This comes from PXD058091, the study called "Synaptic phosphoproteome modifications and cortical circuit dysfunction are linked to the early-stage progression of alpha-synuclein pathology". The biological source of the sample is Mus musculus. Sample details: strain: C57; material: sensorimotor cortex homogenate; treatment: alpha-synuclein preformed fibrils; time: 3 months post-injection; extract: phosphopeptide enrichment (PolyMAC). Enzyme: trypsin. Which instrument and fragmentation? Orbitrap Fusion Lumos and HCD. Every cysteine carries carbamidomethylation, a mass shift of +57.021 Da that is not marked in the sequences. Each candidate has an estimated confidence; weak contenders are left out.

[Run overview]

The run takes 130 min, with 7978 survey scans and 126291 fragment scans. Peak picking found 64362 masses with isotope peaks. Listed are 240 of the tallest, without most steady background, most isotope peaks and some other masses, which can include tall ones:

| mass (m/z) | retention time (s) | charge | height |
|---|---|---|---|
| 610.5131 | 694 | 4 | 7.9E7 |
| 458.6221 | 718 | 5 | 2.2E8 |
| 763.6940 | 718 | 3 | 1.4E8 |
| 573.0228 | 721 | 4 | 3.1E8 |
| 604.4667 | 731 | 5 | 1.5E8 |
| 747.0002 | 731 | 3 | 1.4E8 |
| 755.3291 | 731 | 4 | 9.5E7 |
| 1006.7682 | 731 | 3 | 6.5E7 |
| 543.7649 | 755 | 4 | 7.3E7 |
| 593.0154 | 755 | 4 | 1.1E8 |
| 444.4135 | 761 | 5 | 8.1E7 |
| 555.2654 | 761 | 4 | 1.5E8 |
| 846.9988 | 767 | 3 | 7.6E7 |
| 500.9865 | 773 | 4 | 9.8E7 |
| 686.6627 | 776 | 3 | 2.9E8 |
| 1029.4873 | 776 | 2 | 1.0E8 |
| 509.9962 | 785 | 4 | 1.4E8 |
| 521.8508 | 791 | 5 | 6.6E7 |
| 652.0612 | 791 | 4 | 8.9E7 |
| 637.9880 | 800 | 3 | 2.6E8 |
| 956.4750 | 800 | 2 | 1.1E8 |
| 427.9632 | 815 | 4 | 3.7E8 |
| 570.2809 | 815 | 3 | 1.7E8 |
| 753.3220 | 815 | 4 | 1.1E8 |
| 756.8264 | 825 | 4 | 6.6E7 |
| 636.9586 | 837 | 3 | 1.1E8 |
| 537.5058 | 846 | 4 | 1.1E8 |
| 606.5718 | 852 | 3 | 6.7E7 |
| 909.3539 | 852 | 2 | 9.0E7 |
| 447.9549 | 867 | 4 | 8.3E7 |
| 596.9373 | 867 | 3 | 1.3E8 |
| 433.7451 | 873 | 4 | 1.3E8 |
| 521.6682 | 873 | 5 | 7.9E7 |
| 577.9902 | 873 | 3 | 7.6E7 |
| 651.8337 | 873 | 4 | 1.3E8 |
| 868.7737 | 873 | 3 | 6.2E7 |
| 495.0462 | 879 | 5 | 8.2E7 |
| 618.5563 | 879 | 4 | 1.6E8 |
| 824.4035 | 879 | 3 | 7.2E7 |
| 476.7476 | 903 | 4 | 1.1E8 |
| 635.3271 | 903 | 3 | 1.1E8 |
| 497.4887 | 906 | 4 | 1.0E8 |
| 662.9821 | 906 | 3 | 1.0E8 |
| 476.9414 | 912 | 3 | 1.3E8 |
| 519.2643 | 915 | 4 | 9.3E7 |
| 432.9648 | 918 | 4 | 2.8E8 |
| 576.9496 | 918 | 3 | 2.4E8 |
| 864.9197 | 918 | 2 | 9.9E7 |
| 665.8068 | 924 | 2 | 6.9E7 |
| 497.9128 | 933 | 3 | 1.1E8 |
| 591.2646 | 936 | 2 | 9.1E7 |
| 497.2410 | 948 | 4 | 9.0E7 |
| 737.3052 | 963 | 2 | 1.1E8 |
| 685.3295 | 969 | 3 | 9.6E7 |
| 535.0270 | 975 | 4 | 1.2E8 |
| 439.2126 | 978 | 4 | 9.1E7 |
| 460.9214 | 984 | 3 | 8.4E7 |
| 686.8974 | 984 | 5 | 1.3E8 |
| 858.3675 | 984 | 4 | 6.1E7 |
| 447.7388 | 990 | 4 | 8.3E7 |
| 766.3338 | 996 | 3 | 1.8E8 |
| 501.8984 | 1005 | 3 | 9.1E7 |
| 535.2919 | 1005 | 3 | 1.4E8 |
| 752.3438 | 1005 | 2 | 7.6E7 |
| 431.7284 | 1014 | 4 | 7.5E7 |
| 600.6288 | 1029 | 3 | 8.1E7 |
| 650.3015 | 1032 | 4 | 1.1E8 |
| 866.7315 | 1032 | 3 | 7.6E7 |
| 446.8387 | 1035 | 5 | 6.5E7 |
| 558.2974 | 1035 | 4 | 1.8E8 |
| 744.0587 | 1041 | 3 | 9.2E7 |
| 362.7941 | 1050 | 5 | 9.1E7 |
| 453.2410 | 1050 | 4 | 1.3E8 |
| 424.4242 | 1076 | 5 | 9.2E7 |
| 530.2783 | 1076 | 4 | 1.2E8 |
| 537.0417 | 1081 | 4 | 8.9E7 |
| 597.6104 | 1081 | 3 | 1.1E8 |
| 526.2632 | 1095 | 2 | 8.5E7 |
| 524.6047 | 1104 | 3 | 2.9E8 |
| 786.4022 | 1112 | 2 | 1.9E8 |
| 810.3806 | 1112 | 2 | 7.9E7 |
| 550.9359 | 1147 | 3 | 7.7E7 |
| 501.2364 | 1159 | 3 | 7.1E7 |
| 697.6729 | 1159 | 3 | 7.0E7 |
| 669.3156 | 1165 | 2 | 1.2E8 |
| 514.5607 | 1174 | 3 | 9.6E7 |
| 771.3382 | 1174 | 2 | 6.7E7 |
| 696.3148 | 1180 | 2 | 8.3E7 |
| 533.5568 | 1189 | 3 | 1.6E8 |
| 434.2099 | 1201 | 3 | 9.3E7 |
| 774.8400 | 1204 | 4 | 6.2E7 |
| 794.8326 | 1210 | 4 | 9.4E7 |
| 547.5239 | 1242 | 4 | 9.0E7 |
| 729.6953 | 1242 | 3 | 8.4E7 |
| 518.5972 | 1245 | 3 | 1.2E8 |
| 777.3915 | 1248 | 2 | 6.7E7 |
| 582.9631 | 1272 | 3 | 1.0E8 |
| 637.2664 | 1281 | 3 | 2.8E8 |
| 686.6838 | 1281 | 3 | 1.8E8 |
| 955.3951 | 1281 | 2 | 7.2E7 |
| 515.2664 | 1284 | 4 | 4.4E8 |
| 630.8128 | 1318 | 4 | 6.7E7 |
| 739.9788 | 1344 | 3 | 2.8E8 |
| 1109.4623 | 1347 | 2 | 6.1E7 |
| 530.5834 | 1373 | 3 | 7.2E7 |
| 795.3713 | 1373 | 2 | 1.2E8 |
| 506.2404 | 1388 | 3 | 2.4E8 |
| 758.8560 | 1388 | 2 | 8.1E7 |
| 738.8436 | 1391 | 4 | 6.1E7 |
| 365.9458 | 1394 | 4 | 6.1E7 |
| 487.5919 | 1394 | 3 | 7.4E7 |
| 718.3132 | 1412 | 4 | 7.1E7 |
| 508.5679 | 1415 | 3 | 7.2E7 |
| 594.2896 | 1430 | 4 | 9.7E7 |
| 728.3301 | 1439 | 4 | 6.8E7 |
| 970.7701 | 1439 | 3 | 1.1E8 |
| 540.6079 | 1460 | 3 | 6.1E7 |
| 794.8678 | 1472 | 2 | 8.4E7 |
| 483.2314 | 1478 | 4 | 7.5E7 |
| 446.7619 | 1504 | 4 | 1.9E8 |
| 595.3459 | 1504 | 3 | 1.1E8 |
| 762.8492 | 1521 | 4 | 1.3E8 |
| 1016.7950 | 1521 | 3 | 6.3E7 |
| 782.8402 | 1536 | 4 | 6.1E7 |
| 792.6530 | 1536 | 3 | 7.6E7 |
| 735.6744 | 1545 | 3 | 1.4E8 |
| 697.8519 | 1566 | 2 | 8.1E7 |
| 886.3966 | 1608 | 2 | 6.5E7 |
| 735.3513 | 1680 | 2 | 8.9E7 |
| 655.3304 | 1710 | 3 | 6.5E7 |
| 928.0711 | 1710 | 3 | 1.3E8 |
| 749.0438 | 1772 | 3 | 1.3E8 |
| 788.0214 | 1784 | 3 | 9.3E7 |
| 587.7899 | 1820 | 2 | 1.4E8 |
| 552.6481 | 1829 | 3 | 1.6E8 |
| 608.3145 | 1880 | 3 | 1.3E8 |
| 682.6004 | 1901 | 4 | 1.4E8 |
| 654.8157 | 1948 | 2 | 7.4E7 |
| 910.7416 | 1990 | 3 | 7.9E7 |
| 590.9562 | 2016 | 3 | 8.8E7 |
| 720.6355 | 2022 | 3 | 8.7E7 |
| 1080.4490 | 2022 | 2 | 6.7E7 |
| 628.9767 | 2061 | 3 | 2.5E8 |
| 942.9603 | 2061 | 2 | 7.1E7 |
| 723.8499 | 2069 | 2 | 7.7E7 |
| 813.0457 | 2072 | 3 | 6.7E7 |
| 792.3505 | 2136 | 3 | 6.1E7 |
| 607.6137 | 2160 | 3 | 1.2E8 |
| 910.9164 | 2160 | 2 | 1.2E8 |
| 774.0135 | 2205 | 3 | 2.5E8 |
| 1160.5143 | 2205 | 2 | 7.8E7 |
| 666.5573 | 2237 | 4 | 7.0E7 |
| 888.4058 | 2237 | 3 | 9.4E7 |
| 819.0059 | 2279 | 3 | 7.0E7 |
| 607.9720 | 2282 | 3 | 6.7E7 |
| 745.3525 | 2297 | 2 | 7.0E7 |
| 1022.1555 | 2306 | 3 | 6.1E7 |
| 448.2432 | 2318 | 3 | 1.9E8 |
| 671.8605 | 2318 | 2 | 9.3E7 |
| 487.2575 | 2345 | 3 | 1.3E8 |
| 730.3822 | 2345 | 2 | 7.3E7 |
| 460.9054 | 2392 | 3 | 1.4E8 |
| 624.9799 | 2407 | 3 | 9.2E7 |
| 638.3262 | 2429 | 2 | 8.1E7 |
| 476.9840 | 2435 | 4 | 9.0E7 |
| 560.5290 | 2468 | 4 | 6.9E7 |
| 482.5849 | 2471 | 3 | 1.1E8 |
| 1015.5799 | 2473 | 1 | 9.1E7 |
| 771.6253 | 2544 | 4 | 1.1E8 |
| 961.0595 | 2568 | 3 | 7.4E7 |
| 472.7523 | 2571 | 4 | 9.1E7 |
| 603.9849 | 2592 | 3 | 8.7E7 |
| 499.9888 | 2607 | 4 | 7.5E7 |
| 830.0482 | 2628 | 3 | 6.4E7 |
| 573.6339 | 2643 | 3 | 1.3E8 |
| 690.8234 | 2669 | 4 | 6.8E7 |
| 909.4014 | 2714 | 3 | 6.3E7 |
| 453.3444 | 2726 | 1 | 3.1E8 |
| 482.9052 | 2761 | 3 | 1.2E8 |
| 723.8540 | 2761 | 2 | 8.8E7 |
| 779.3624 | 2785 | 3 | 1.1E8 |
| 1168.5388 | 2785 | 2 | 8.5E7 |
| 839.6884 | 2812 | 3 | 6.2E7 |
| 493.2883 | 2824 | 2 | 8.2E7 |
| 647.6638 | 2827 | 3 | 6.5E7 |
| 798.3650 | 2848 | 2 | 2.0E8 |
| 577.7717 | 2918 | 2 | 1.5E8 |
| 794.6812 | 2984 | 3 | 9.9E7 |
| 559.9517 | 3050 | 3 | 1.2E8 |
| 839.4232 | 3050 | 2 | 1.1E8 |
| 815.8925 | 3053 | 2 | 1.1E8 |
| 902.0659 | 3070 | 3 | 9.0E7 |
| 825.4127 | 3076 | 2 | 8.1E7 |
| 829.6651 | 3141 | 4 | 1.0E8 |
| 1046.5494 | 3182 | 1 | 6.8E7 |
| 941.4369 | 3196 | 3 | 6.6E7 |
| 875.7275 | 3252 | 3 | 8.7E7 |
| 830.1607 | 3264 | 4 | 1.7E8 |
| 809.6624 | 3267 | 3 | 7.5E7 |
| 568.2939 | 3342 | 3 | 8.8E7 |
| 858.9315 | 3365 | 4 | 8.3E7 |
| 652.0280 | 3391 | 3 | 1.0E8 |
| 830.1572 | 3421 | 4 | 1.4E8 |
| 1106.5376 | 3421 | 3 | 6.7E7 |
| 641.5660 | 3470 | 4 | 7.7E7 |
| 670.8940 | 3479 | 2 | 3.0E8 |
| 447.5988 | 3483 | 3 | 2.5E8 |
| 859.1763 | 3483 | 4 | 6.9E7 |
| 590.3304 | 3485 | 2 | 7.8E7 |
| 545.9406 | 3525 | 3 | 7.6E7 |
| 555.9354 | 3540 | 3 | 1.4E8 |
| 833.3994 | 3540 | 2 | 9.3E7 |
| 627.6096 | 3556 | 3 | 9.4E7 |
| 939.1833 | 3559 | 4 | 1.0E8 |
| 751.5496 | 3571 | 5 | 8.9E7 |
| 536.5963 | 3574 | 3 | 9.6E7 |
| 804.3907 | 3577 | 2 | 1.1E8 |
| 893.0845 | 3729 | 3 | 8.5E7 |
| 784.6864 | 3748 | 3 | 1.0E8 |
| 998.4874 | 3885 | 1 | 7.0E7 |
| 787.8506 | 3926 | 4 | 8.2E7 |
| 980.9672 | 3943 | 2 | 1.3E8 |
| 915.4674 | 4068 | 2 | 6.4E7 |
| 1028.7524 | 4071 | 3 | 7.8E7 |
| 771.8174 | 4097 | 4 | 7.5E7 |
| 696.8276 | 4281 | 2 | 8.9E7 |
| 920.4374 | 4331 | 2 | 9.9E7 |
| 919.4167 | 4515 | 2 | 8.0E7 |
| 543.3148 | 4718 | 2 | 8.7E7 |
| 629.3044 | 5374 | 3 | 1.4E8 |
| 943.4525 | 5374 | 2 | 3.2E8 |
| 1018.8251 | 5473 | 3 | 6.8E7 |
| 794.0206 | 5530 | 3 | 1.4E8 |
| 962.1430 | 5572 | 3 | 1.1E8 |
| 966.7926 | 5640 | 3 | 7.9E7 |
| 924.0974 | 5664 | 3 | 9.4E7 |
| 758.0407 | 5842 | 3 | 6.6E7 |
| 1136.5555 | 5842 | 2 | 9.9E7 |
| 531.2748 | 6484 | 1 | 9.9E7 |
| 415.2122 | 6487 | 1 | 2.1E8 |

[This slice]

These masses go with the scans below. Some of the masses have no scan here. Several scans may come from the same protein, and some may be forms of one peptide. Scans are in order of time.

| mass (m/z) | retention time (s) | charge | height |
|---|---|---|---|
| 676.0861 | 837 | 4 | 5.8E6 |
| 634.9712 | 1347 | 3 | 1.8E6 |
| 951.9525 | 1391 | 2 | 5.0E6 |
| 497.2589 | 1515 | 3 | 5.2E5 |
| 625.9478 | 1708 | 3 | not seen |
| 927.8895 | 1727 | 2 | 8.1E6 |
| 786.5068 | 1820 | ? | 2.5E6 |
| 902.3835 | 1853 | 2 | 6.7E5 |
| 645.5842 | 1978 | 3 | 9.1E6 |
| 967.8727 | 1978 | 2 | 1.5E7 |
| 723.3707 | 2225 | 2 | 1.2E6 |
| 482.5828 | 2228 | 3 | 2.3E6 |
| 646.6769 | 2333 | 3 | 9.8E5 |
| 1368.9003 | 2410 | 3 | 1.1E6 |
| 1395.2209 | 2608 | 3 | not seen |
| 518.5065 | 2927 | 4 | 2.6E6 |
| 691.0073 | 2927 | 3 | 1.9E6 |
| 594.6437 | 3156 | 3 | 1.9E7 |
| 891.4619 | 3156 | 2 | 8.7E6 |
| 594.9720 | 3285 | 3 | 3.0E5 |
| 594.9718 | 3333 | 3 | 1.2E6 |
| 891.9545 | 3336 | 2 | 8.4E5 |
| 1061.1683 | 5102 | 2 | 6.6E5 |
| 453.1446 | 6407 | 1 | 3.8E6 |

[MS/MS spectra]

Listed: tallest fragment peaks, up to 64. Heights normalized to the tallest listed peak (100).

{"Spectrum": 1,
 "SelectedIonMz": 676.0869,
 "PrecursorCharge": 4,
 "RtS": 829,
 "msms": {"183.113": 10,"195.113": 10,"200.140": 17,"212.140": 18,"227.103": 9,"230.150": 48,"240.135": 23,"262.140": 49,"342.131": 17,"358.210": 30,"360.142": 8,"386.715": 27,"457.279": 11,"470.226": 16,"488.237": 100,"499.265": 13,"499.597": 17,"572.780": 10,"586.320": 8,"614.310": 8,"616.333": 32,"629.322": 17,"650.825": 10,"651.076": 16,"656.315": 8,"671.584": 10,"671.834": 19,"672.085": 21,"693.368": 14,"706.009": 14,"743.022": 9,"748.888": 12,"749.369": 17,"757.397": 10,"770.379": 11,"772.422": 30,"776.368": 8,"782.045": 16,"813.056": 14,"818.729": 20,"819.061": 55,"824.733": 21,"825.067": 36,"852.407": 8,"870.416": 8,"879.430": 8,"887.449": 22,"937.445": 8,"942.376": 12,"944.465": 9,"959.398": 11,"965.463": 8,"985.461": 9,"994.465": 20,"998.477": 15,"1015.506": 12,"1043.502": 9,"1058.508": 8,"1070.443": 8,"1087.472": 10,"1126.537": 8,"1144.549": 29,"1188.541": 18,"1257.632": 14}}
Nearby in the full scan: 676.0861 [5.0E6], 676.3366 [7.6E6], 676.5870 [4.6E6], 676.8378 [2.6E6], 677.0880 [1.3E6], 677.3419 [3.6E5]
Peak assignments: no ion series assigned
What it could be: not identified

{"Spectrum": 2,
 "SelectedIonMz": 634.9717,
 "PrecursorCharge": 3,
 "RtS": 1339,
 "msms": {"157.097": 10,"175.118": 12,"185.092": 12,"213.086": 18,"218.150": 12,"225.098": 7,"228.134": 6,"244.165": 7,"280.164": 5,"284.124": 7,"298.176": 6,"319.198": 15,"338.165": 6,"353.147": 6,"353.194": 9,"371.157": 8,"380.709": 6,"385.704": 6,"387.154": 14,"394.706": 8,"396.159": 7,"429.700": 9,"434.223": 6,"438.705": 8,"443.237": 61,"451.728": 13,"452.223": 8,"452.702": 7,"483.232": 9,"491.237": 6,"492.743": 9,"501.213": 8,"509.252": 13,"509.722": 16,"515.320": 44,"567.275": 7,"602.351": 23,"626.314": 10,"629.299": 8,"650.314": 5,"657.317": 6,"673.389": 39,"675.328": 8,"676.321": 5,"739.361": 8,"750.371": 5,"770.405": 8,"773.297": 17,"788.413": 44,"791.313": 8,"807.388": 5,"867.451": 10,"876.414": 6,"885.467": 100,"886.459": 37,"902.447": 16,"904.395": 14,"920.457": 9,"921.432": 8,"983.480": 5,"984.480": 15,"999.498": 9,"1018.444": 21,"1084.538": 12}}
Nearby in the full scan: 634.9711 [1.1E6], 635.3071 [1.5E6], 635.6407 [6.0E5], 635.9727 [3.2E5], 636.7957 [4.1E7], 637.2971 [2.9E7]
Peak assignments:
- 218.150: y2
- 319.198: y3
- 515.320: y5
- 602.351: y6
- 673.389: y7
- 788.413: y8
- 885.467: y9
- 443.237: y9++
- 353.194: b3
- 791.313: b7
- 396.159: b7++
- 904.395: b8
- 452.702: b8++
- 1018.444: b9
- 509.722: b9++
- 770.405: y8-H2O
- 385.704: y8-H2O++
- 867.451: y9-H2O
- 509.252: b5-H3PO4
- 773.297: b7-H2O
- 387.154: b7-H2O++
- 920.457: b9-H3PO4
- 501.213: b9-NH3++
- 629.299: precursor-NH3+++
- 157.097: internal-PS-CO
- 185.092: internal-PS
- 213.086: internal-PD
- 225.098: internal-SH
- 228.134: internal-LN
- 280.164: internal-PSL-H2O
- 284.124: internal-PDA
- 298.176: internal-PSL
- 371.157: internal-PDAS
- 567.275: internal-PDASPV
What it could be:
#1 KSHSS[Phospho]PSLNPDASPVTAK, 0.65
#2 KSHS[Phospho]SPSLNPDASPVTAK, 0.30
From: PH and SEC7 domain-containing protein 3 (Psd3, Q2PFD7)

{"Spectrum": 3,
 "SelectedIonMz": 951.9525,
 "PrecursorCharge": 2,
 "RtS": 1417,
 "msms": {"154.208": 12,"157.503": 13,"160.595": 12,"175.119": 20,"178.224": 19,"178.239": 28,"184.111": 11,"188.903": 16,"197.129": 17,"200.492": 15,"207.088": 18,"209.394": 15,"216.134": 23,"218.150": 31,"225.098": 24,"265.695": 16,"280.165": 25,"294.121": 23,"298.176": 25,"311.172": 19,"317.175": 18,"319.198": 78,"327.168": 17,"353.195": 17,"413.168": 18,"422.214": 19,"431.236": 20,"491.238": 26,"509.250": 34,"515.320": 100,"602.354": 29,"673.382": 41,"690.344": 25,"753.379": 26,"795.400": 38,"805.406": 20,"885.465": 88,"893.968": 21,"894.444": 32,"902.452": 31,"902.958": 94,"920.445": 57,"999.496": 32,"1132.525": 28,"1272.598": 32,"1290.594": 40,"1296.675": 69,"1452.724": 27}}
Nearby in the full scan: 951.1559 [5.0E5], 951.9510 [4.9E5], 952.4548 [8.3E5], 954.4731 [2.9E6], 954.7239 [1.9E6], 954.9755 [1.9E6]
Peak assignments:
- 218.150: y2
- 319.198: y3
- 515.320: y5
- 602.354: y6
- 673.382: y7
- 885.465: y9
- 999.496: y10
- 1296.675: y13
- 216.134: b2
- 353.195: b3
- 1452.724: y15-H3PO4
- 795.400: y16-H3PO4++
- 422.214: b4-H2O
- 509.250: b5-H3PO4
- 920.445: b9-H3PO4
- 1132.525: b11-H3PO4
- 1290.594: b13-H3PO4
- 902.958: precursor-H3PO4++
- 197.129: internal-PV
- 207.088: internal-SH-H2O
- 225.098: internal-SH
- 280.165: internal-PSL-H2O
- 298.176: internal-PSL
What it could be:
#1 KSHSS[Phospho]PSLNPDASPVTAK, 0.75
#2 KSHS[Phospho]SPSLNPDASPVTAK, 0.20
From: PH and SEC7 domain-containing protein 3 (Psd3, Q2PFD7)

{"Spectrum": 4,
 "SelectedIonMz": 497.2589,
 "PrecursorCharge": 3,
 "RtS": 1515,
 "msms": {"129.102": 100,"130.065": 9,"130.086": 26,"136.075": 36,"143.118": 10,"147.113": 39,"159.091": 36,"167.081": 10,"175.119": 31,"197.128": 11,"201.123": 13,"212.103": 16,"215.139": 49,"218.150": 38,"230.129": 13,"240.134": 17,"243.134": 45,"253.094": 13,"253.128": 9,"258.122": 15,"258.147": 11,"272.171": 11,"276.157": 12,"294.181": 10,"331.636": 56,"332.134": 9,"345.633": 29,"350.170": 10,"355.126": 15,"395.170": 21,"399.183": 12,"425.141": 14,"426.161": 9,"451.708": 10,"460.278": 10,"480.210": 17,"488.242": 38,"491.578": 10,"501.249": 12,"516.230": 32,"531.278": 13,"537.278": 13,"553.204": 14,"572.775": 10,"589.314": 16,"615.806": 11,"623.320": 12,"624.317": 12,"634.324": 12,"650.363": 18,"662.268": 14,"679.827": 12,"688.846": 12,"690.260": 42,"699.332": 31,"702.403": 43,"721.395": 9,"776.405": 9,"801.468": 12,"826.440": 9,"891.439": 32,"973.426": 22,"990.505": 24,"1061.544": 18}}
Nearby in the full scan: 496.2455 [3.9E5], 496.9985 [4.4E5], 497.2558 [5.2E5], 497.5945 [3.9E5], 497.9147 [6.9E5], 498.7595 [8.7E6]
Peak assignments:
- 147.113: y1
- 776.405: y6
- 891.439: y7
- 990.505: y8
- 1061.544: y9
- 531.278: y9++
- 624.317: y10++
- 688.846: y11++
- 243.134: b2
- 129.102: y1-H2O
- 130.086: y1-NH3
- 615.806: y10-NH3++
- 679.827: y11-H2O++
- 215.139: a2
- 491.578: precursor-NH3+++
- 159.091: imm(W)
What it could be:
#1 LEWAVDDEEKKK, 0.99
From: PH and SEC7 domain-containing protein 3 (Psd3, Q2PFD7)
Probable second peptide in the scan: DGHDQHVLELEAK, 3+, precursor 497.58. Ions: y2 218.150, b4 425.141, y4 460.278, b6 690.260, y6 702.403, y7 801.468

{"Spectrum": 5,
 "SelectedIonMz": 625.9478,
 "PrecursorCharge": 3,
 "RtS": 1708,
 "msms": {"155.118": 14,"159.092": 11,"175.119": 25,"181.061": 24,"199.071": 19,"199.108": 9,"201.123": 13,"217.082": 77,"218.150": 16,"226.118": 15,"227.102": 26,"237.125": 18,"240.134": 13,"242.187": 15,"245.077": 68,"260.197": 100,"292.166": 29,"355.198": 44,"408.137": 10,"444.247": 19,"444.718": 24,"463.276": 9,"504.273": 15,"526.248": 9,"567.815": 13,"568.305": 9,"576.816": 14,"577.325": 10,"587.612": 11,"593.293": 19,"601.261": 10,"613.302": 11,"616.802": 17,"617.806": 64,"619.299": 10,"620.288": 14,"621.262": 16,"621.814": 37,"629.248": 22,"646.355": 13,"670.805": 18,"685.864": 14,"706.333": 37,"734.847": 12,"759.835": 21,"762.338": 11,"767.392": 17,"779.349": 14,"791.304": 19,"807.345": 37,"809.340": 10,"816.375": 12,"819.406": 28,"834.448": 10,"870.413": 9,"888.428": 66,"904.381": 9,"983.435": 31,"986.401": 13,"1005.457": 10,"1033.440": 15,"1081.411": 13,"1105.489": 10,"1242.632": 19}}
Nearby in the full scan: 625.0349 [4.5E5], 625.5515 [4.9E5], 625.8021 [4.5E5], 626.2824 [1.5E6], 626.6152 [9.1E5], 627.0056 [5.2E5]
Peak assignments:
- 260.197: y2
- 504.273: y4
- 619.299: y5
- 706.333: y6
- 819.406: y7
- 986.401: y8
- 670.805: y11++
- 734.847: y12++
- 816.375: y13++
- 245.077: b2
- 408.137: b3
- 762.338: b6
- 242.187: y2-H2O
- 888.428: y8-H3PO4
- 444.718: y8-H3PO4++
- 1242.632: y11-H3PO4
- 621.814: y11-H3PO4++
- 685.864: y12-H3PO4++
- 767.392: y13-H3PO4++
- 759.835: b13-H3PO4++
- 217.082: a2
- 593.293: precursor-H3PO4+++
- 199.108: internal-PE-CO
- 201.123: internal-LS
- 227.102: internal-PE
- 292.166: internal-YK
- 355.198: internal-KPE
What it could be:
#1 DEYKPEKS[Phospho]LSDEDLK, 0.95
From: PH and SEC7 domain-containing protein 3 (Psd3, Q2PFD7)

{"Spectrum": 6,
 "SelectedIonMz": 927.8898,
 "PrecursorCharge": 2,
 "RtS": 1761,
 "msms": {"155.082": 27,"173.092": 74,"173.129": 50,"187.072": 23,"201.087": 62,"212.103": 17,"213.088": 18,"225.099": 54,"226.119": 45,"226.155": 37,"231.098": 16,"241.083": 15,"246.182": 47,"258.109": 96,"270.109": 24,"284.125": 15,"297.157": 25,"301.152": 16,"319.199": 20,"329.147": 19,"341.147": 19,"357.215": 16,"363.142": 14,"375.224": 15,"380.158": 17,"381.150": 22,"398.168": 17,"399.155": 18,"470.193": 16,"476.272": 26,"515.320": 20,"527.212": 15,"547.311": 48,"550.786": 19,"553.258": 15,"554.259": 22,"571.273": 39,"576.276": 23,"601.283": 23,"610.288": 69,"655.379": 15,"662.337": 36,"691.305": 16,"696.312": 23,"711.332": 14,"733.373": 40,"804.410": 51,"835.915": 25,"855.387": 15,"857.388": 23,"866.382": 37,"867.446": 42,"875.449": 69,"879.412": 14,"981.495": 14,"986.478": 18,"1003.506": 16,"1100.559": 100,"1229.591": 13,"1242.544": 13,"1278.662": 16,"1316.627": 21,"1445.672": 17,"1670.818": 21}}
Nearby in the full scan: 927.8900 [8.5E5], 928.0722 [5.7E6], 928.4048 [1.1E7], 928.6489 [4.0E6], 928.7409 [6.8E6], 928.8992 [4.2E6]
Peak assignments:
- 319.199: y3
- 515.320: y5
- 225.099: b2
- 655.379: y7-H3PO4
- 867.446: y9-H3PO4
- 981.495: y10-H3PO4
- 1278.662: y13-H3PO4
- 1445.672: y14-H3PO4
- 381.150: b4-H3PO4
What it could be:
#1 SHSS[Phospho]PSLNPDAS[Phospho]PVTAK, 0.55
#2 SHSSPS[Phospho]LNPDAS[Phospho]PVTAK, 0.15
#3 S[Phospho]HSSPSLNPDAS[Phospho]PVTAK, 0.10
#4 SHS[Phospho]SPSLNPDAS[Phospho]PVTAK, 0.10
From: PH and SEC7 domain-containing protein 3 (Psd3, Q2PFD7)

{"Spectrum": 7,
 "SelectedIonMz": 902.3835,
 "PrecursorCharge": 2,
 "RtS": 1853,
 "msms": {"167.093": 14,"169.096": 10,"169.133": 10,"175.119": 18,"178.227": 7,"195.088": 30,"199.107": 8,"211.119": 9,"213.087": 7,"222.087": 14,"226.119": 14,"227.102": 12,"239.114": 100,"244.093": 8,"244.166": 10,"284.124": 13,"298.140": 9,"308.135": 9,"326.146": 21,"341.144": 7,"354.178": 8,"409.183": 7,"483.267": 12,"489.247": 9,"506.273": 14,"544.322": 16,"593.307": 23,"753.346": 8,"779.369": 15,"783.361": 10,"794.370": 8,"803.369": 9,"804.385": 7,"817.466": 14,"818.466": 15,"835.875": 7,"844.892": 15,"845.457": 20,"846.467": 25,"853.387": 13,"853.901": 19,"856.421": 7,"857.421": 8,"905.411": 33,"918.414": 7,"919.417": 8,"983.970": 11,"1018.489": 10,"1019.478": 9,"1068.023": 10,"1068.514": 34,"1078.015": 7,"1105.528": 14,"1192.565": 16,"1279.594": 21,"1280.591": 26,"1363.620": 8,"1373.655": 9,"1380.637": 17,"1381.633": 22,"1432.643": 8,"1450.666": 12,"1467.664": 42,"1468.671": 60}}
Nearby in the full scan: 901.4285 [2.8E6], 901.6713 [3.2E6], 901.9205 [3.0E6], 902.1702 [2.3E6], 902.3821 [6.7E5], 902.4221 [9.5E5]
Peak assignments:
- 175.119: y1
- 506.273: y4
- 593.307: y5
- 779.369: y7
- 239.114: b2
- 326.146: b3
- 489.247: y4-NH3
- 905.411: y9-H3PO4
- 1018.489: y10-H3PO4
- 1105.528: y11-H3PO4
- 1192.565: y12-H3PO4
- 1279.594: y13-H3PO4
- 1380.637: y14-H3PO4
- 1467.664: y15-H3PO4
- 308.135: b3-H2O
- 409.183: b4-H2O
- 783.361: b8-H2O
- 211.119: a2
- 853.387: precursor-H3PO4++
- 1280.591: y13-H3PO4 isotope
- 1381.633: y14-H3PO4 isotope
- 1468.671: y15-H3PO4 isotope
What it could be:
#1 THSTSSSIGS[Phospho]GESPFSR, 0.98
From: Protein NDRG3 (Ndrg3, Q9QYF9)

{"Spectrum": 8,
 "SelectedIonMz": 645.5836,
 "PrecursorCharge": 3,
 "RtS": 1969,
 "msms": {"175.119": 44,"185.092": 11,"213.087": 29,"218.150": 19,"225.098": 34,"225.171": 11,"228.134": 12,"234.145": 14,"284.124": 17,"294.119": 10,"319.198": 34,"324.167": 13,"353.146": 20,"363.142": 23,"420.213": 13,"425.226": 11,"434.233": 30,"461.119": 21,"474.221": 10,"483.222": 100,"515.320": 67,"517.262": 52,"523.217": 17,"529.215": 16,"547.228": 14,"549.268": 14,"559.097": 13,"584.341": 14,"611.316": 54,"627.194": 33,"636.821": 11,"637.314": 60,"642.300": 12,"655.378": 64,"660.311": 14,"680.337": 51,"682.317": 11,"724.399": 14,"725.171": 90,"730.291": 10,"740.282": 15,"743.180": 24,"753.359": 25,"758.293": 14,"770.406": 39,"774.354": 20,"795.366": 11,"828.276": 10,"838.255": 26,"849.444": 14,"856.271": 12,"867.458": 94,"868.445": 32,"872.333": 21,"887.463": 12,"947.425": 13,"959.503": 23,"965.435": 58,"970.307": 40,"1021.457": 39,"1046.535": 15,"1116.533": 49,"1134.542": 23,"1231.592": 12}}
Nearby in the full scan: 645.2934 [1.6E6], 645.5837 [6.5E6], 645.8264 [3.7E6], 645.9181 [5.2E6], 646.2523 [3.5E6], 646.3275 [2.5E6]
Peak assignments:
- 218.150: y2
- 319.198: y3
- 515.320: y5
- 682.317: y6
- 753.359: y7
- 965.435: y9
- 483.222: y9++
- 225.098: b2
- 559.097: b4
- 743.180: b6
- 856.271: b7
- 970.307: b8
- 584.341: y6-H3PO4
- 655.378: y7-H3PO4
- 770.406: y8-H3PO4
- 867.458: y9-H3PO4
- 947.425: y9-H2O
- 434.233: y9-H3PO4++
- 474.221: y9-H2O++
- 294.119: b3-H3PO4
- 461.119: b4-H3PO4
- 725.171: b6-H2O
- 758.293: b7-H3PO4
- 838.255: b7-H2O
- 872.333: b8-H3PO4
- 185.092: internal-PS
- 213.087: internal-PD
- 228.134: internal-LN
- 284.124: internal-PDA
What it could be:
#1 SHS[Phospho]S[Phospho]PSLNPDAS[Phospho]PVTAK, 0.95
From: PH and SEC7 domain-containing protein 3 (Psd3, Q2PFD7)

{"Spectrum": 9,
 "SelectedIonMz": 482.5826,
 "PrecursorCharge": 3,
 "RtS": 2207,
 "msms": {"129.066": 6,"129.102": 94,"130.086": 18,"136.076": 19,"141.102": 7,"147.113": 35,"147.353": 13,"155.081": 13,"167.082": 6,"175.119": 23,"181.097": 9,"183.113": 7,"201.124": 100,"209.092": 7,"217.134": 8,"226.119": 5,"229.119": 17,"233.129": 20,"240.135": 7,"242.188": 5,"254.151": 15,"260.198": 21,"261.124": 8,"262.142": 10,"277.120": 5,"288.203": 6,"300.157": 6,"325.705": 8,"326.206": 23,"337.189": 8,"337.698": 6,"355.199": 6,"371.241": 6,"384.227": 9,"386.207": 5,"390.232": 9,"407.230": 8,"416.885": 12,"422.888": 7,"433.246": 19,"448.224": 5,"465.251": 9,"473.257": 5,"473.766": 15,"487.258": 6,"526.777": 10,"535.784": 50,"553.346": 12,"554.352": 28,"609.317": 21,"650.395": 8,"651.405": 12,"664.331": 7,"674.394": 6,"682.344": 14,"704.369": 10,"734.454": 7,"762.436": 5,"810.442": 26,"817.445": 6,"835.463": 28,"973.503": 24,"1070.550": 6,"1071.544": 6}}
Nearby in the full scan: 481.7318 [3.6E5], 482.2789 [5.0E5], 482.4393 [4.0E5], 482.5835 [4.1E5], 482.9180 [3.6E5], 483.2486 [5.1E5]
Peak assignments:
- 147.113: y1
- 262.142: y2
- 390.232: y3
- 682.344: y5
- 810.442: y6
- 973.503: y7
- 487.258: y7++
- 1070.550: y8
- 535.784: y8++
- 609.317: y9++
- 229.119: b2
- 129.102: y1-H2O
- 130.086: y1-NH3
- 664.331: y5-H2O
- 526.777: y8-H2O++
- 201.124: a2
- 136.076: imm(Y)
- 1071.544: y8 isotope
What it could be:
#1 DLFPYKEYKDK, 0.99
From: Hepatoma-derived growth factor-related protein 3 (Hdgfl3, Q9JMG7)

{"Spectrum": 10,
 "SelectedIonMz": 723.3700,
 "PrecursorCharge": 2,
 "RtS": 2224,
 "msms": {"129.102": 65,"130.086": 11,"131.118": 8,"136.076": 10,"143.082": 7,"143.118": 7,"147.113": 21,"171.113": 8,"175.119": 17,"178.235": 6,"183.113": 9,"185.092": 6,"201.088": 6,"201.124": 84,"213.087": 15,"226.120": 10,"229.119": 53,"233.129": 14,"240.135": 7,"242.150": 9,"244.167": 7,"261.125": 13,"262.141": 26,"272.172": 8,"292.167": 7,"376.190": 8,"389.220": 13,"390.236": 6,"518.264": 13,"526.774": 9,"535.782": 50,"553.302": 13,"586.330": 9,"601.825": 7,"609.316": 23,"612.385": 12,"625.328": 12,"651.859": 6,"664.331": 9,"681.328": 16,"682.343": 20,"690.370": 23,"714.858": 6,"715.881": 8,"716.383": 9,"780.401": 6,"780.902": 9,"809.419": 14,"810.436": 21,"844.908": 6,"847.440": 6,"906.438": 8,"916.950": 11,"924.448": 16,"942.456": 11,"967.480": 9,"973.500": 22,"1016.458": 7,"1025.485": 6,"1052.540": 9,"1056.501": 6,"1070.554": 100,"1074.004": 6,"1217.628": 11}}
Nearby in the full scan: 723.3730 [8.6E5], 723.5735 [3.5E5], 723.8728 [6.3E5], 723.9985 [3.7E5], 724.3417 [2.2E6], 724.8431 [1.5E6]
The same neutral mass as scan 9, in a different charge state and at about the same time. Shared peaks include that scan's y2, y3, y5, y6, y7, y8, y8++ and y9++.
Peak assignments:
- 147.113: y1
- 262.141: y2
- 390.236: y3
- 553.302: y4
- 682.343: y5
- 810.436: y6
- 973.500: y7
- 1070.554: y8
- 535.782: y8++
- 1217.628: y9
- 609.316: y9++
- 229.119: b2
- 376.190: b3
- 1056.501: b8
- 129.102: y1-H2O
- 130.086: y1-NH3
- 664.331: y5-H2O
- 1052.540: y8-H2O
- 526.774: y8-H2O++
- 201.124: a2
- 714.858: precursor-NH3++
- 233.129: internal-PY-CO
- 261.125: internal-PY
- 292.167: internal-YK
- 389.220: internal-PYK
- 518.264: internal-PYKE
- 681.328: internal-PYKEY
- 809.419: internal-PYKEYK
- 136.076: imm(Y)
What it could be:
#1 DLFPYKEYKDK, 0.99
From: Hepatoma-derived growth factor-related protein 3 (Hdgfl3, Q9JMG7)

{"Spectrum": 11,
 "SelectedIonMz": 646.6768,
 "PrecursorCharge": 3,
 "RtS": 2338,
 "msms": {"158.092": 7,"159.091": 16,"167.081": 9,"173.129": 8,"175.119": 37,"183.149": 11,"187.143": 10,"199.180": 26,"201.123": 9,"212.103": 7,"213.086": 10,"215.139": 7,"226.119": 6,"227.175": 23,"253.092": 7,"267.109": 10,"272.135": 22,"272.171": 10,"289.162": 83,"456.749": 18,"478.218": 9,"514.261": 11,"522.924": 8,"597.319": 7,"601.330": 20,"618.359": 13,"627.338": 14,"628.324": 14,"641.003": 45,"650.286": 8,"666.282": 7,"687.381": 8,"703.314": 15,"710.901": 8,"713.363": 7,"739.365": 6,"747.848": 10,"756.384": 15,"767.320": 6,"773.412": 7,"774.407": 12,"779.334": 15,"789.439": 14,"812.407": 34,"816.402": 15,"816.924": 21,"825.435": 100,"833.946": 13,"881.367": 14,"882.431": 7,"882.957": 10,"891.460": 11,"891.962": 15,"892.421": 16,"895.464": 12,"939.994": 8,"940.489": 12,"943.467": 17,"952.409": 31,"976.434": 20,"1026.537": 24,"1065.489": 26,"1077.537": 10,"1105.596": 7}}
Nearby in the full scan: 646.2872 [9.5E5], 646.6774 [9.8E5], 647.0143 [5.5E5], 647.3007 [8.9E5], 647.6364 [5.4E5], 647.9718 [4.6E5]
Peak assignments:
- 175.119: y1
- 289.162: y2
- 703.314: y6
- 816.402: y7
- 1026.537: y9
- 833.946: y14++
- 891.460: y15++
- 272.135: b2
- 514.261: b4
- 627.338: b5
- 756.384: b6
- 456.749: b7++
- 618.359: b10++
- 710.901: b12++
- 825.435: b14++
- 158.092: y1-NH3
- 882.957: y15-NH3++
- 739.365: b6-NH3
- 895.464: b7-NH3
- 1105.596: b9-NH3
- 816.924: b14-NH3++
- 641.003: precursor-NH3+++
- 199.180: internal-IL-CO
- 227.175: internal-IL
- 891.962: y15++ isotope
What it could be:
#1 RDLEIERPILGQNDNR, 0.99
From: Protein NDRG3 (Ndrg3, Q9QYF9)

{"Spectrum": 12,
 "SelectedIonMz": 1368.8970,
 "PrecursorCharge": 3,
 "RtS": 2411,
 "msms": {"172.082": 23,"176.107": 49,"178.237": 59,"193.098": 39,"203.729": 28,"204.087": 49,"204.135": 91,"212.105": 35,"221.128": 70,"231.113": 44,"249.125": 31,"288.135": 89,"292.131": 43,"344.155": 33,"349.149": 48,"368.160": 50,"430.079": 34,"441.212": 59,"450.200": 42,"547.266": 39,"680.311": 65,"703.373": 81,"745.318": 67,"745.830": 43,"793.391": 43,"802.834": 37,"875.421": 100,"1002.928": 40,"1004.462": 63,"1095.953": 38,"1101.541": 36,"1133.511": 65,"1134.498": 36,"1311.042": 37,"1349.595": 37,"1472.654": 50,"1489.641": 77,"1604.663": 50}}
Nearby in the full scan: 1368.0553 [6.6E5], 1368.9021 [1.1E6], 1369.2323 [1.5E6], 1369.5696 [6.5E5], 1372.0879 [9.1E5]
Peak assignments:
- 204.135: y2
- 547.266: y5
- 703.373: y6
- 875.421: y8
- 1004.462: y9
- 1133.511: y10
- 1349.595: y12
- 249.125: b2
- 1489.641: y14-H3PO4
- 745.318: y14-H3PO4++
- 1604.663: y15-H3PO4
- 802.834: y15-H3PO4++
- 1002.928: y20-H3PO4++
- 1095.953: y22-H3PO4++
- 231.113: b2-H2O
- 288.135: b3-H2O
- 680.311: b6-H2O
- 793.391: b7-H2O
- 221.128: a2
- 292.131: internal-YQ
- 344.155: internal-QQS
- 349.149: internal-GYQ
- 450.200: internal-TGYQ
What it could be:
#1 FTGYQTIQQQSSSETEGEGGNTADAS[Phospho]SEEEGDRVEDGK with an M+1 precursor, 0.75
#2 FTGYQTIQQQSSSETEGEGGNTADASS[Phospho]EEEGDRVEDGK with an M+1 precursor, 0.10
From: Hepatoma-derived growth factor-related protein 3 (Hdgfl3, Q9JMG7)

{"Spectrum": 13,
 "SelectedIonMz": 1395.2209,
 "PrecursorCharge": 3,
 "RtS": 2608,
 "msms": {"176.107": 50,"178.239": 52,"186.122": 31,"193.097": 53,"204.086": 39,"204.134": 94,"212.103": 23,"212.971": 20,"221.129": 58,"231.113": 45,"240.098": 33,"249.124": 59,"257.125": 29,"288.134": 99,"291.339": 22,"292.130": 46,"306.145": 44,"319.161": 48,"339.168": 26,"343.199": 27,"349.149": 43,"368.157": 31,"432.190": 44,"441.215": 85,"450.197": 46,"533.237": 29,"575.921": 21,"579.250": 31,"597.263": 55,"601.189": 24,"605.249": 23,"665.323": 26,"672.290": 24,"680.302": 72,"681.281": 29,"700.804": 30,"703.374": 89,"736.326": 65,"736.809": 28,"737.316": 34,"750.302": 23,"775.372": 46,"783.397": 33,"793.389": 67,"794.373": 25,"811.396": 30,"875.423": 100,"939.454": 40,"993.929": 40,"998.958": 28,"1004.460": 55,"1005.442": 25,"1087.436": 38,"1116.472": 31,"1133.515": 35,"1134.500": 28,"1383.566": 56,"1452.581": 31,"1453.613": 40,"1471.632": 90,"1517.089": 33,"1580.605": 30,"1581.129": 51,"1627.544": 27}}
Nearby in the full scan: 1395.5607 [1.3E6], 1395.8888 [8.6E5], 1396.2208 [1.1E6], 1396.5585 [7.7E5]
Peak assignments:
- 204.134: y2
- 319.161: y3
- 703.374: y6
- 875.423: y8
- 1004.460: y9
- 1133.515: y10
- 249.124: b2
- 306.145: b3
- 597.263: b5
- 811.396: b7
- 939.454: b8
- 186.122: y2-H2O
- 1116.472: y10-NH3
- 231.113: b2-H2O
- 288.134: b3-H2O
- 579.250: b5-H2O
- 680.302: b6-H2O
- 681.281: b6-NH3
- 793.389: b7-H2O
- 794.373: b7-NH3
- 221.129: a2
- 257.125: internal-QQ
- 292.130: internal-YQ
- 343.199: internal-QTI
- 349.149: internal-GYQ
- 450.197: internal-TGYQ
What it could be:
#1 FTGYQTIQQQS[Phospho]SSETEGEGGNTADAS[Phospho]SEEEGDRVEDGK, 0.10
#2 FTGYQTIQQQSSS[Phospho]ETEGEGGNTADAS[Phospho]SEEEGDRVEDGK, 0.05
#3 FTGYQTIQQQSS[Phospho]SETEGEGGNTADAS[Phospho]SEEEGDRVEDGK, 0.05
#4 FTGYQTIQQQS[Phospho]SS[Phospho]ETEGEGGNTADASSEEEGDRVEDGK, 0.05
From: Hepatoma-derived growth factor-related protein 3 (Hdgfl3, Q9JMG7), if the peptide is right

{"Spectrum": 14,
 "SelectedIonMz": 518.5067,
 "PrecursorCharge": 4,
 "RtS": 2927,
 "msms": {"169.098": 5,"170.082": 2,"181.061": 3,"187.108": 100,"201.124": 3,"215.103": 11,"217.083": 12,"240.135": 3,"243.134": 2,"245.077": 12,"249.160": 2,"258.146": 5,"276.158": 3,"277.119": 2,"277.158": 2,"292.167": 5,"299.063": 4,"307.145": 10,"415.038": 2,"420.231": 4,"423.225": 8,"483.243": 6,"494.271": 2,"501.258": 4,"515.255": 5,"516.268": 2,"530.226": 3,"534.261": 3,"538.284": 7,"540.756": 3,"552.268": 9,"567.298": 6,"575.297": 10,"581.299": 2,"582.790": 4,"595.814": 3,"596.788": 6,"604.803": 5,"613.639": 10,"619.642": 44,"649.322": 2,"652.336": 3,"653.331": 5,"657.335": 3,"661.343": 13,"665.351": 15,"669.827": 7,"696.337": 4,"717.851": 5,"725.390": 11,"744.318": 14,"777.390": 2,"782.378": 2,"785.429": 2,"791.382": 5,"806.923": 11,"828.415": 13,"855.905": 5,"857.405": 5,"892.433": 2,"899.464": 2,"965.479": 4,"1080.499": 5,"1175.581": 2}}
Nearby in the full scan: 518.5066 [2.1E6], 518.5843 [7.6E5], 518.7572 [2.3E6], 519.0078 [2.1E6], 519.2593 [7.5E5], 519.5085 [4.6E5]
Peak assignments:
- 276.158: y2
- 423.225: y3
- 552.268: y4
- 665.351: y5
- 828.415: y6
- 965.479: y7
- 483.243: y7++
- 1080.499: y8
- 540.756: y8++
- 604.803: y9++
- 661.343: y10++
- 725.390: y11++
- 806.923: y12++
- 538.284: y12+++
- 581.299: y13+++
- 619.642: y14+++
- 215.103: b2
- 258.146: y2-H2O
- 534.261: y4-H2O
- 652.336: y10-H2O++
- 187.108: a2
- 217.083: internal-DE-CO
- 243.134: internal-LE
- 245.077: internal-DE
- 249.160: internal-YL-CO
- 277.119: internal-EF
- 277.158: internal-YL
- 292.167: internal-YK
- 494.271: internal-LKDH
What it could be:
#1 DVDEYKLKDHYLEFEK, 0.99
From: PH and SEC7 domain-containing protein 3 (Psd3, Q2PFD7)

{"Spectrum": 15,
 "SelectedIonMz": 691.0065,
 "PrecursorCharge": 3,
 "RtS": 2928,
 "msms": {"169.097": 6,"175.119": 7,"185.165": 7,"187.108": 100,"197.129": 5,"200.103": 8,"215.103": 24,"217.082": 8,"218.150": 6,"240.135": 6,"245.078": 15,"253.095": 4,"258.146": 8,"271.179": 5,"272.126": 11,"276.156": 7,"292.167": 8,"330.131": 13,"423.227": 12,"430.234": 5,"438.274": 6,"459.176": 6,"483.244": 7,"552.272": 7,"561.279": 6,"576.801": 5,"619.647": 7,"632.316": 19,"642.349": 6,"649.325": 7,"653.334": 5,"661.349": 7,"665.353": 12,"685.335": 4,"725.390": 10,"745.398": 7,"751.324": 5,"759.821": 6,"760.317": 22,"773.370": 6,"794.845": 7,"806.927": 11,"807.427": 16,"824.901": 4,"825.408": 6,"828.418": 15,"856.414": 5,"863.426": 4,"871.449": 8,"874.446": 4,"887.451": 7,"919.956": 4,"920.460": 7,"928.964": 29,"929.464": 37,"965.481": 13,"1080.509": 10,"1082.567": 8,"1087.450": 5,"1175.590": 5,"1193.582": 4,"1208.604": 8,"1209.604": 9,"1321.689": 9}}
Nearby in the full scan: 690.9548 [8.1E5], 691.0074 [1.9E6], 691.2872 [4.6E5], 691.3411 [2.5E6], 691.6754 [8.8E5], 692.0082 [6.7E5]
The same neutral mass as scan 14, at another charge and at about the same time. The peaks in common include scan 14's y6, y7, y7++, y8, y10++, y11++, y12++ and y14+++.
Peak assignments:
- 276.156: y2
- 423.227: y3
- 552.272: y4
- 665.353: y5
- 828.418: y6
- 965.481: y7
- 483.244: y7++
- 1080.509: y8
- 1208.604: y9
- 1321.689: y10
- 661.349: y10++
- 725.390: y11++
- 806.927: y12++
- 871.449: y13++
- 928.964: y14++
- 619.647: y14+++
- 215.103: b2
- 330.131: b3
- 459.176: b4
- 863.426: b7
- 824.901: b13++
- 258.146: y2-H2O
- 919.956: y14-H2O++
- 187.108: a2
- 685.335: precursor-NH3+++
- 217.082: internal-DE-CO
- 245.078: internal-DE
- 253.095: internal-DH
- 292.167: internal-YK
- 807.427: y12++ isotope
- 825.408: b13++ isotope
- 920.460: y14-H2O++ isotope
- 929.464: y14++ isotope
- 1209.604: y9 isotope
What it could be:
#1 DVDEYKLKDHYLEFEK, 0.99
From: PH and SEC7 domain-containing protein 3 (Psd3, Q2PFD7)

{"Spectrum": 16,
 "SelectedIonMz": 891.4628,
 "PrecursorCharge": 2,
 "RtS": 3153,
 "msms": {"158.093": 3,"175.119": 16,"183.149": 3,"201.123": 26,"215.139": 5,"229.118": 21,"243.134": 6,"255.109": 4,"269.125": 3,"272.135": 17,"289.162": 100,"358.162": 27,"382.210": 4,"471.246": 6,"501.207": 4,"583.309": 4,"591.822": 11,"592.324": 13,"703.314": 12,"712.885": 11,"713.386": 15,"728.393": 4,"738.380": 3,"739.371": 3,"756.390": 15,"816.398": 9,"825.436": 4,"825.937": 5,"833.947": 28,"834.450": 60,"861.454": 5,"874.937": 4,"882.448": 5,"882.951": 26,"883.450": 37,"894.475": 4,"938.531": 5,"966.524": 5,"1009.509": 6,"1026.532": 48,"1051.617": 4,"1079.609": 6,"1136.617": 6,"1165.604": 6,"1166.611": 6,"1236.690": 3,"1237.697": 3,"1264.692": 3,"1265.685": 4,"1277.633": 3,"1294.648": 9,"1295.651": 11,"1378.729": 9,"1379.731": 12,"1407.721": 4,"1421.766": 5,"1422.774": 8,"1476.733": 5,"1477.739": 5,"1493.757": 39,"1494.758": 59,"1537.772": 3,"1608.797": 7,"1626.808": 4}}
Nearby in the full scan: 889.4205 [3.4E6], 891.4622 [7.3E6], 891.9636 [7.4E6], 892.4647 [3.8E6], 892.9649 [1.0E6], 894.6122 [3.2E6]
Compared with scan 11, this peptide measures about 156.10 Da lighter. Recurring here: that scan's y1, y2, y6, y7, y9 and y14++. Moved by the same mass: scan 11's b4 to 358.162 (b3 here), b5 to 471.246 (b4 here).
Peak assignments:
- 175.119: y1
- 289.162: y2
- 703.314: y6
- 816.398: y7
- 1026.532: y9
- 591.822: y10++
- 712.885: y12++
- 833.947: y14++
- 229.118: b2
- 358.162: b3
- 471.246: b4
- 756.390: b6
- 966.524: b8
- 1079.609: b9
- 1264.692: b11
- 1378.729: b12
- 1493.757: b13
- 158.093: y1-NH3
- 272.135: y2-NH3
- 501.207: y4-NH3
- 1009.509: y9-NH3
- 1165.604: y10-NH3
- 583.309: y10-NH3++
- 1294.648: y11-NH3
- 825.436: y14-NH3++
- 738.380: b6-H2O
- 1476.733: b13-NH3
- 201.123: a2
- 728.393: a6
- 938.531: a8
- 1051.617: a9
- 1236.690: a11
- 882.448: precursor-H2O++
- 882.951: precursor-NH3++
- 215.139: internal-LE-CO
- 243.134: internal-LE
- 592.324: y10++ isotope
- 713.386: y12++ isotope
- 825.937: y14-NH3++ isotope
- 883.450: precursor-NH3++ isotope
- 1166.611: y10-NH3 isotope
- 1237.697: a11 isotope
- 1265.685: b11 isotope
- 1295.651: y11-NH3 isotope
- 1379.731: b12 isotope
- 1477.739: b13-NH3 isotope
- 1494.758: b13 isotope
What it could be:
#1 DLEIERPILGQNDNR, 0.99
From: Protein NDRG3 (Ndrg3, Q9QYF9)

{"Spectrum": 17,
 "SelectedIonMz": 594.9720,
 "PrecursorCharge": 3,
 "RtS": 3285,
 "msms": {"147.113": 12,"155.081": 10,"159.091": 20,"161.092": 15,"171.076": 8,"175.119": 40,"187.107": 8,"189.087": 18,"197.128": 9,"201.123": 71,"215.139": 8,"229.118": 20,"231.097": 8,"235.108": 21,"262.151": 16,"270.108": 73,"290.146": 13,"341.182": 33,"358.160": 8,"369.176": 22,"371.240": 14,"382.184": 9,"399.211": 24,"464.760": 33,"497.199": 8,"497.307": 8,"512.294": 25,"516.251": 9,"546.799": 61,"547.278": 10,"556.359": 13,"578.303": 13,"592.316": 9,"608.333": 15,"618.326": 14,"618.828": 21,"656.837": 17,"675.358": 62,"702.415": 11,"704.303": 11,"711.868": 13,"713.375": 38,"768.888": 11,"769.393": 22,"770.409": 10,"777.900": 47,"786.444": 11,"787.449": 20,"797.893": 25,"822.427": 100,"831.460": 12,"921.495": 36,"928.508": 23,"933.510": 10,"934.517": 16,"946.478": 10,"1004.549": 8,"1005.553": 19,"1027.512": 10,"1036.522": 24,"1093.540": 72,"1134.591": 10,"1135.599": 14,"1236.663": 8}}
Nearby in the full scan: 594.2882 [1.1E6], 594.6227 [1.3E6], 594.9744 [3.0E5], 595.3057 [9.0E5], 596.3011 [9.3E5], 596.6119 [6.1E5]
Relative to scan 16, this peptide measures about 0.98 Da heavier. Recurring here: that scan's b2, b3 and y1. Shifted by that mass, divided by the ion's charge: that scan's y2 to 290.146, y6 to 704.303, y9 to 1027.512, y10++ to 592.316, y12++ to 713.375.
Peak assignments:
- 175.119: y1
- 290.146: y2
- 704.303: y6
- 1027.512: y9
- 592.316: y10++
- 656.837: y11++
- 713.375: y12++
- 777.900: y13++
- 229.118: b2
- 358.160: b3
- 768.888: y13-H2O++
- 769.393: y13-NH3++
- 201.123: a2
What it could be:
#1 DLEIERPILGQNDN[Deamidated]R, 0.98
From: Protein NDRG3 (Ndrg3, Q9QYF9)

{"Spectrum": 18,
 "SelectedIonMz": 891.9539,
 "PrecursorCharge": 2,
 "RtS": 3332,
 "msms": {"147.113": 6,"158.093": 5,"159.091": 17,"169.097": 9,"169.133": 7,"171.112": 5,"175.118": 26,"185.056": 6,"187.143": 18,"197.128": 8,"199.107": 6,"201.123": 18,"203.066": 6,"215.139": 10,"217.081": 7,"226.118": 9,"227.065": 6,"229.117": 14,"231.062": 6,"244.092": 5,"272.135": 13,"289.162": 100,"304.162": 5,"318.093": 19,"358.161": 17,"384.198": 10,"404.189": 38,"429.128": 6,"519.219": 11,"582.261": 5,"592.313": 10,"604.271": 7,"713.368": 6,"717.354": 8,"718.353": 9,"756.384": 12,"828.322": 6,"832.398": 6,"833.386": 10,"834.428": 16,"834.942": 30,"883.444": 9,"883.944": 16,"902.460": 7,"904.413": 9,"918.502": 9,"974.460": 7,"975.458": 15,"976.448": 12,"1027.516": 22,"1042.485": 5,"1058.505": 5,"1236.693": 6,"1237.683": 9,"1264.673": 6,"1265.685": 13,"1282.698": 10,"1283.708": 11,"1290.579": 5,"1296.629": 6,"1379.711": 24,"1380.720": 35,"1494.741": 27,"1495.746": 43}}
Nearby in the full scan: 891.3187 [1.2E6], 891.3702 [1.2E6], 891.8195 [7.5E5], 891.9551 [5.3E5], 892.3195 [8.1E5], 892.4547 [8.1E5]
The same neutral mass as scan 17, in a different charge state. A modification may sit on another residue here, which would move the fragments between the two sites. Recurring here: scan 17's b2, b3, y1, y9, y10++ and y12++.
Peak assignments:
- 175.118: y1
- 289.162: y2
- 404.189: y3
- 519.219: y4
- 1027.516: y9
- 592.313: y10++
- 713.368: y12++
- 834.428: y14++
- 229.117: b2
- 358.161: b3
- 756.384: b6
- 1264.673: b11
- 1379.711: b12
- 1494.741: b13
- 158.093: y1-NH3
- 272.135: y2-NH3
- 201.123: a2
- 1236.693: a11
- 883.444: precursor-NH3++
- 171.112: internal-LG
- 203.066: internal-N[Deamidated]D-CO
- 231.062: internal-N[Deamidated]D
- 244.092: internal-QN[Deamidated]
- 883.944: precursor-NH3++ isotope
- 1380.720: b12 isotope
- 1495.746: b13 isotope
What it could be:
#1 DLEIERPILGQN[Deamidated]DNR, 0.99
From: Protein NDRG3 (Ndrg3, Q9QYF9)

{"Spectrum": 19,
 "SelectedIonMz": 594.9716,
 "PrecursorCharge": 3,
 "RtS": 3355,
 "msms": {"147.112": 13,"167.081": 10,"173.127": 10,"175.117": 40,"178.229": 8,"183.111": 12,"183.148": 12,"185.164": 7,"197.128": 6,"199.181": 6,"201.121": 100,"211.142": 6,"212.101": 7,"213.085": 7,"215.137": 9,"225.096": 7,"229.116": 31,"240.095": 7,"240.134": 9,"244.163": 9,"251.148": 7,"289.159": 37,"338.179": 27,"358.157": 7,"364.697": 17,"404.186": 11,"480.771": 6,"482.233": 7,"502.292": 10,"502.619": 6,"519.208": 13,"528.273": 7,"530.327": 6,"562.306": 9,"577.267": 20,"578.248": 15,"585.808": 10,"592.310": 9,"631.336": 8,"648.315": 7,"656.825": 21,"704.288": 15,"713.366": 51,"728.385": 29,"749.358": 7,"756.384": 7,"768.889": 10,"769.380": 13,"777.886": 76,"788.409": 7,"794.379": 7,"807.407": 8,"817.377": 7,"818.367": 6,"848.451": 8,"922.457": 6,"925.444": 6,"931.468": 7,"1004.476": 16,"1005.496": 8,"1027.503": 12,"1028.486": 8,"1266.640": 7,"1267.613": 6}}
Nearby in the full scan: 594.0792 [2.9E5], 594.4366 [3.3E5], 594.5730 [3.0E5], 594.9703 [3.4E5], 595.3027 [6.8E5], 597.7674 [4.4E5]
The same neutral mass as scan 18, at another charge and at about the same time. Shared peaks include that scan's b6, y1, y2, y3, y4, y9, y10++ and y12++.
Peak assignments:
- 175.117: y1
- 289.159: y2
- 404.186: y3
- 519.208: y4
- 704.288: y6
- 817.377: y7
- 1027.503: y9
- 592.310: y10++
- 656.825: y11++
- 713.366: y12++
- 777.886: y13++
- 229.116: b2
- 358.157: b3
- 756.384: b6
- 648.315: y11-NH3++
- 768.889: y13-H2O++
- 769.380: y13-NH3++
- 201.121: a2
- 728.385: a6
- 183.148: internal-PI-CO
- 211.142: internal-PI
- 528.273: internal-EIER
What it could be:
#1 DLEIERPILGQN[Deamidated]DNR, 0.98
From: Protein NDRG3 (Ndrg3, Q9QYF9)

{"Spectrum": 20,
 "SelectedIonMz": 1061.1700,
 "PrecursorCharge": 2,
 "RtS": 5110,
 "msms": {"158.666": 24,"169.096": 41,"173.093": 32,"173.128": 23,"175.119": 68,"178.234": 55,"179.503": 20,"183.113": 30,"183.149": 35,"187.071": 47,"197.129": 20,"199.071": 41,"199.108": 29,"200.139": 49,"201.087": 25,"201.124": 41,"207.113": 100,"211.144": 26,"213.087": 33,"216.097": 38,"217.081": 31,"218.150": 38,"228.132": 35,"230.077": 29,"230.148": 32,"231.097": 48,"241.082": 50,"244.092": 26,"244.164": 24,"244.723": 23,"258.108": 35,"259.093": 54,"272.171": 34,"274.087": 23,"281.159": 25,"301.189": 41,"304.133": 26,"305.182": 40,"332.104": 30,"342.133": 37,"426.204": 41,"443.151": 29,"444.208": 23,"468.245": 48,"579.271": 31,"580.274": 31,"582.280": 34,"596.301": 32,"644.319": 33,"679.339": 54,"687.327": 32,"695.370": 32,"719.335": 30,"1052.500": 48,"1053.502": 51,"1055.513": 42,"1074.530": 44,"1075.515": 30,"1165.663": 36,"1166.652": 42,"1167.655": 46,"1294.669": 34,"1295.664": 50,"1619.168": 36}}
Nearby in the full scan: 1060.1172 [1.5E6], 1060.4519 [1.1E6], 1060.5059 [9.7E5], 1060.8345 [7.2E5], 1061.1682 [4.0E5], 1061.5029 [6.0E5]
Peak assignments: no ion series assigned
What it could be: unknown

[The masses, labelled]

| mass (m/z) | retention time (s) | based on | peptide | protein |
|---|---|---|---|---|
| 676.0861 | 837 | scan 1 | unassigned | - |
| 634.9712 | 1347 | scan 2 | KSHSS[Phospho]PSLNPDASPVTAK (site uncertain) | Psd3 |
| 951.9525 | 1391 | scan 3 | KSHSS[Phospho]PSLNPDASPVTAK (site uncertain) | Psd3 |
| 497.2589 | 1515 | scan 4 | LEWAVDDEEKKK | Psd3 |
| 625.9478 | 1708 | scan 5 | DEYKPEKS[Phospho]LSDEDLK | Psd3 |
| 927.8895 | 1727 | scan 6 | SHSS[Phospho]PSLNPDAS[Phospho]PVTAK (site uncertain) | Psd3 |
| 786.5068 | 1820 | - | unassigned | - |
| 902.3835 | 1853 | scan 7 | THSTSSSIGS[Phospho]GESPFSR | Ndrg3 |
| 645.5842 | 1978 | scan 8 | SHS[Phospho]S[Phospho]PSLNPDAS[Phospho]PVTAK | Psd3 |
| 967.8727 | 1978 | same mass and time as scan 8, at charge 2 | SHS[Phospho]S[Phospho]PSLNPDAS[Phospho]PVTAK | Psd3 |
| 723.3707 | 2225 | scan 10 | DLFPYKEYKDK | Hdgfl3 |
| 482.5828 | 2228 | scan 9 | DLFPYKEYKDK | Hdgfl3 |
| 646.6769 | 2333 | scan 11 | RDLEIERPILGQNDNR | Ndrg3 |
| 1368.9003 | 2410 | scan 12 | FTGYQTIQQQSSSETEGEGGNTADAS[Phospho]SEEEGDRVEDGK with an M+1 precursor (site uncertain) | Hdgfl3 |
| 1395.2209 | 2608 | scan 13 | FTGYQTIQQQS[Phospho]SSETEGEGGNTADAS[Phospho]SEEEGDRVEDGK (only a guess) | Hdgfl3, if the peptide is right |
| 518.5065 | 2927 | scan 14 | DVDEYKLKDHYLEFEK | Psd3 |
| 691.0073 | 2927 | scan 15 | DVDEYKLKDHYLEFEK | Psd3 |
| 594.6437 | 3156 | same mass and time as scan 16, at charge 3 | DLEIERPILGQNDNR | Ndrg3 |
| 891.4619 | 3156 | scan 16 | DLEIERPILGQNDNR | Ndrg3 |
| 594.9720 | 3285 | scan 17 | DLEIERPILGQNDN[Deamidated]R | Ndrg3 |
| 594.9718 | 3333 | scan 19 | DLEIERPILGQN[Deamidated]DNR | Ndrg3 |
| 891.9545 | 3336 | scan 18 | DLEIERPILGQN[Deamidated]DNR | Ndrg3 |
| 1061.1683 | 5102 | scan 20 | unassigned | - |
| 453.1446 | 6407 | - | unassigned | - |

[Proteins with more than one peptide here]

- Scans 2, 3, 4, 5, 6, 8, 14 and 15: 5 peptides of PH and SEC7 domain-containing protein 3 (Psd3, Q2PFD7). These scans cover residues 725-736, 818-832, 952-967 and 997-1014 of its 1037 residues.
- Scans 7, 11, 16, 17, 18 and 19: 3 peptides of Protein NDRG3 (Ndrg3, Q9QYF9). These scans cover residues 233-248 and 329-345 of its 375 residues.
- Scans 9, 10 and 12: 2 peptides of Hepatoma-derived growth factor-related protein 3 (Hdgfl3, Q9JMG7). These scans cover residues 61-71 and 96-133 of its 202 residues. Scan 13 may belong here too.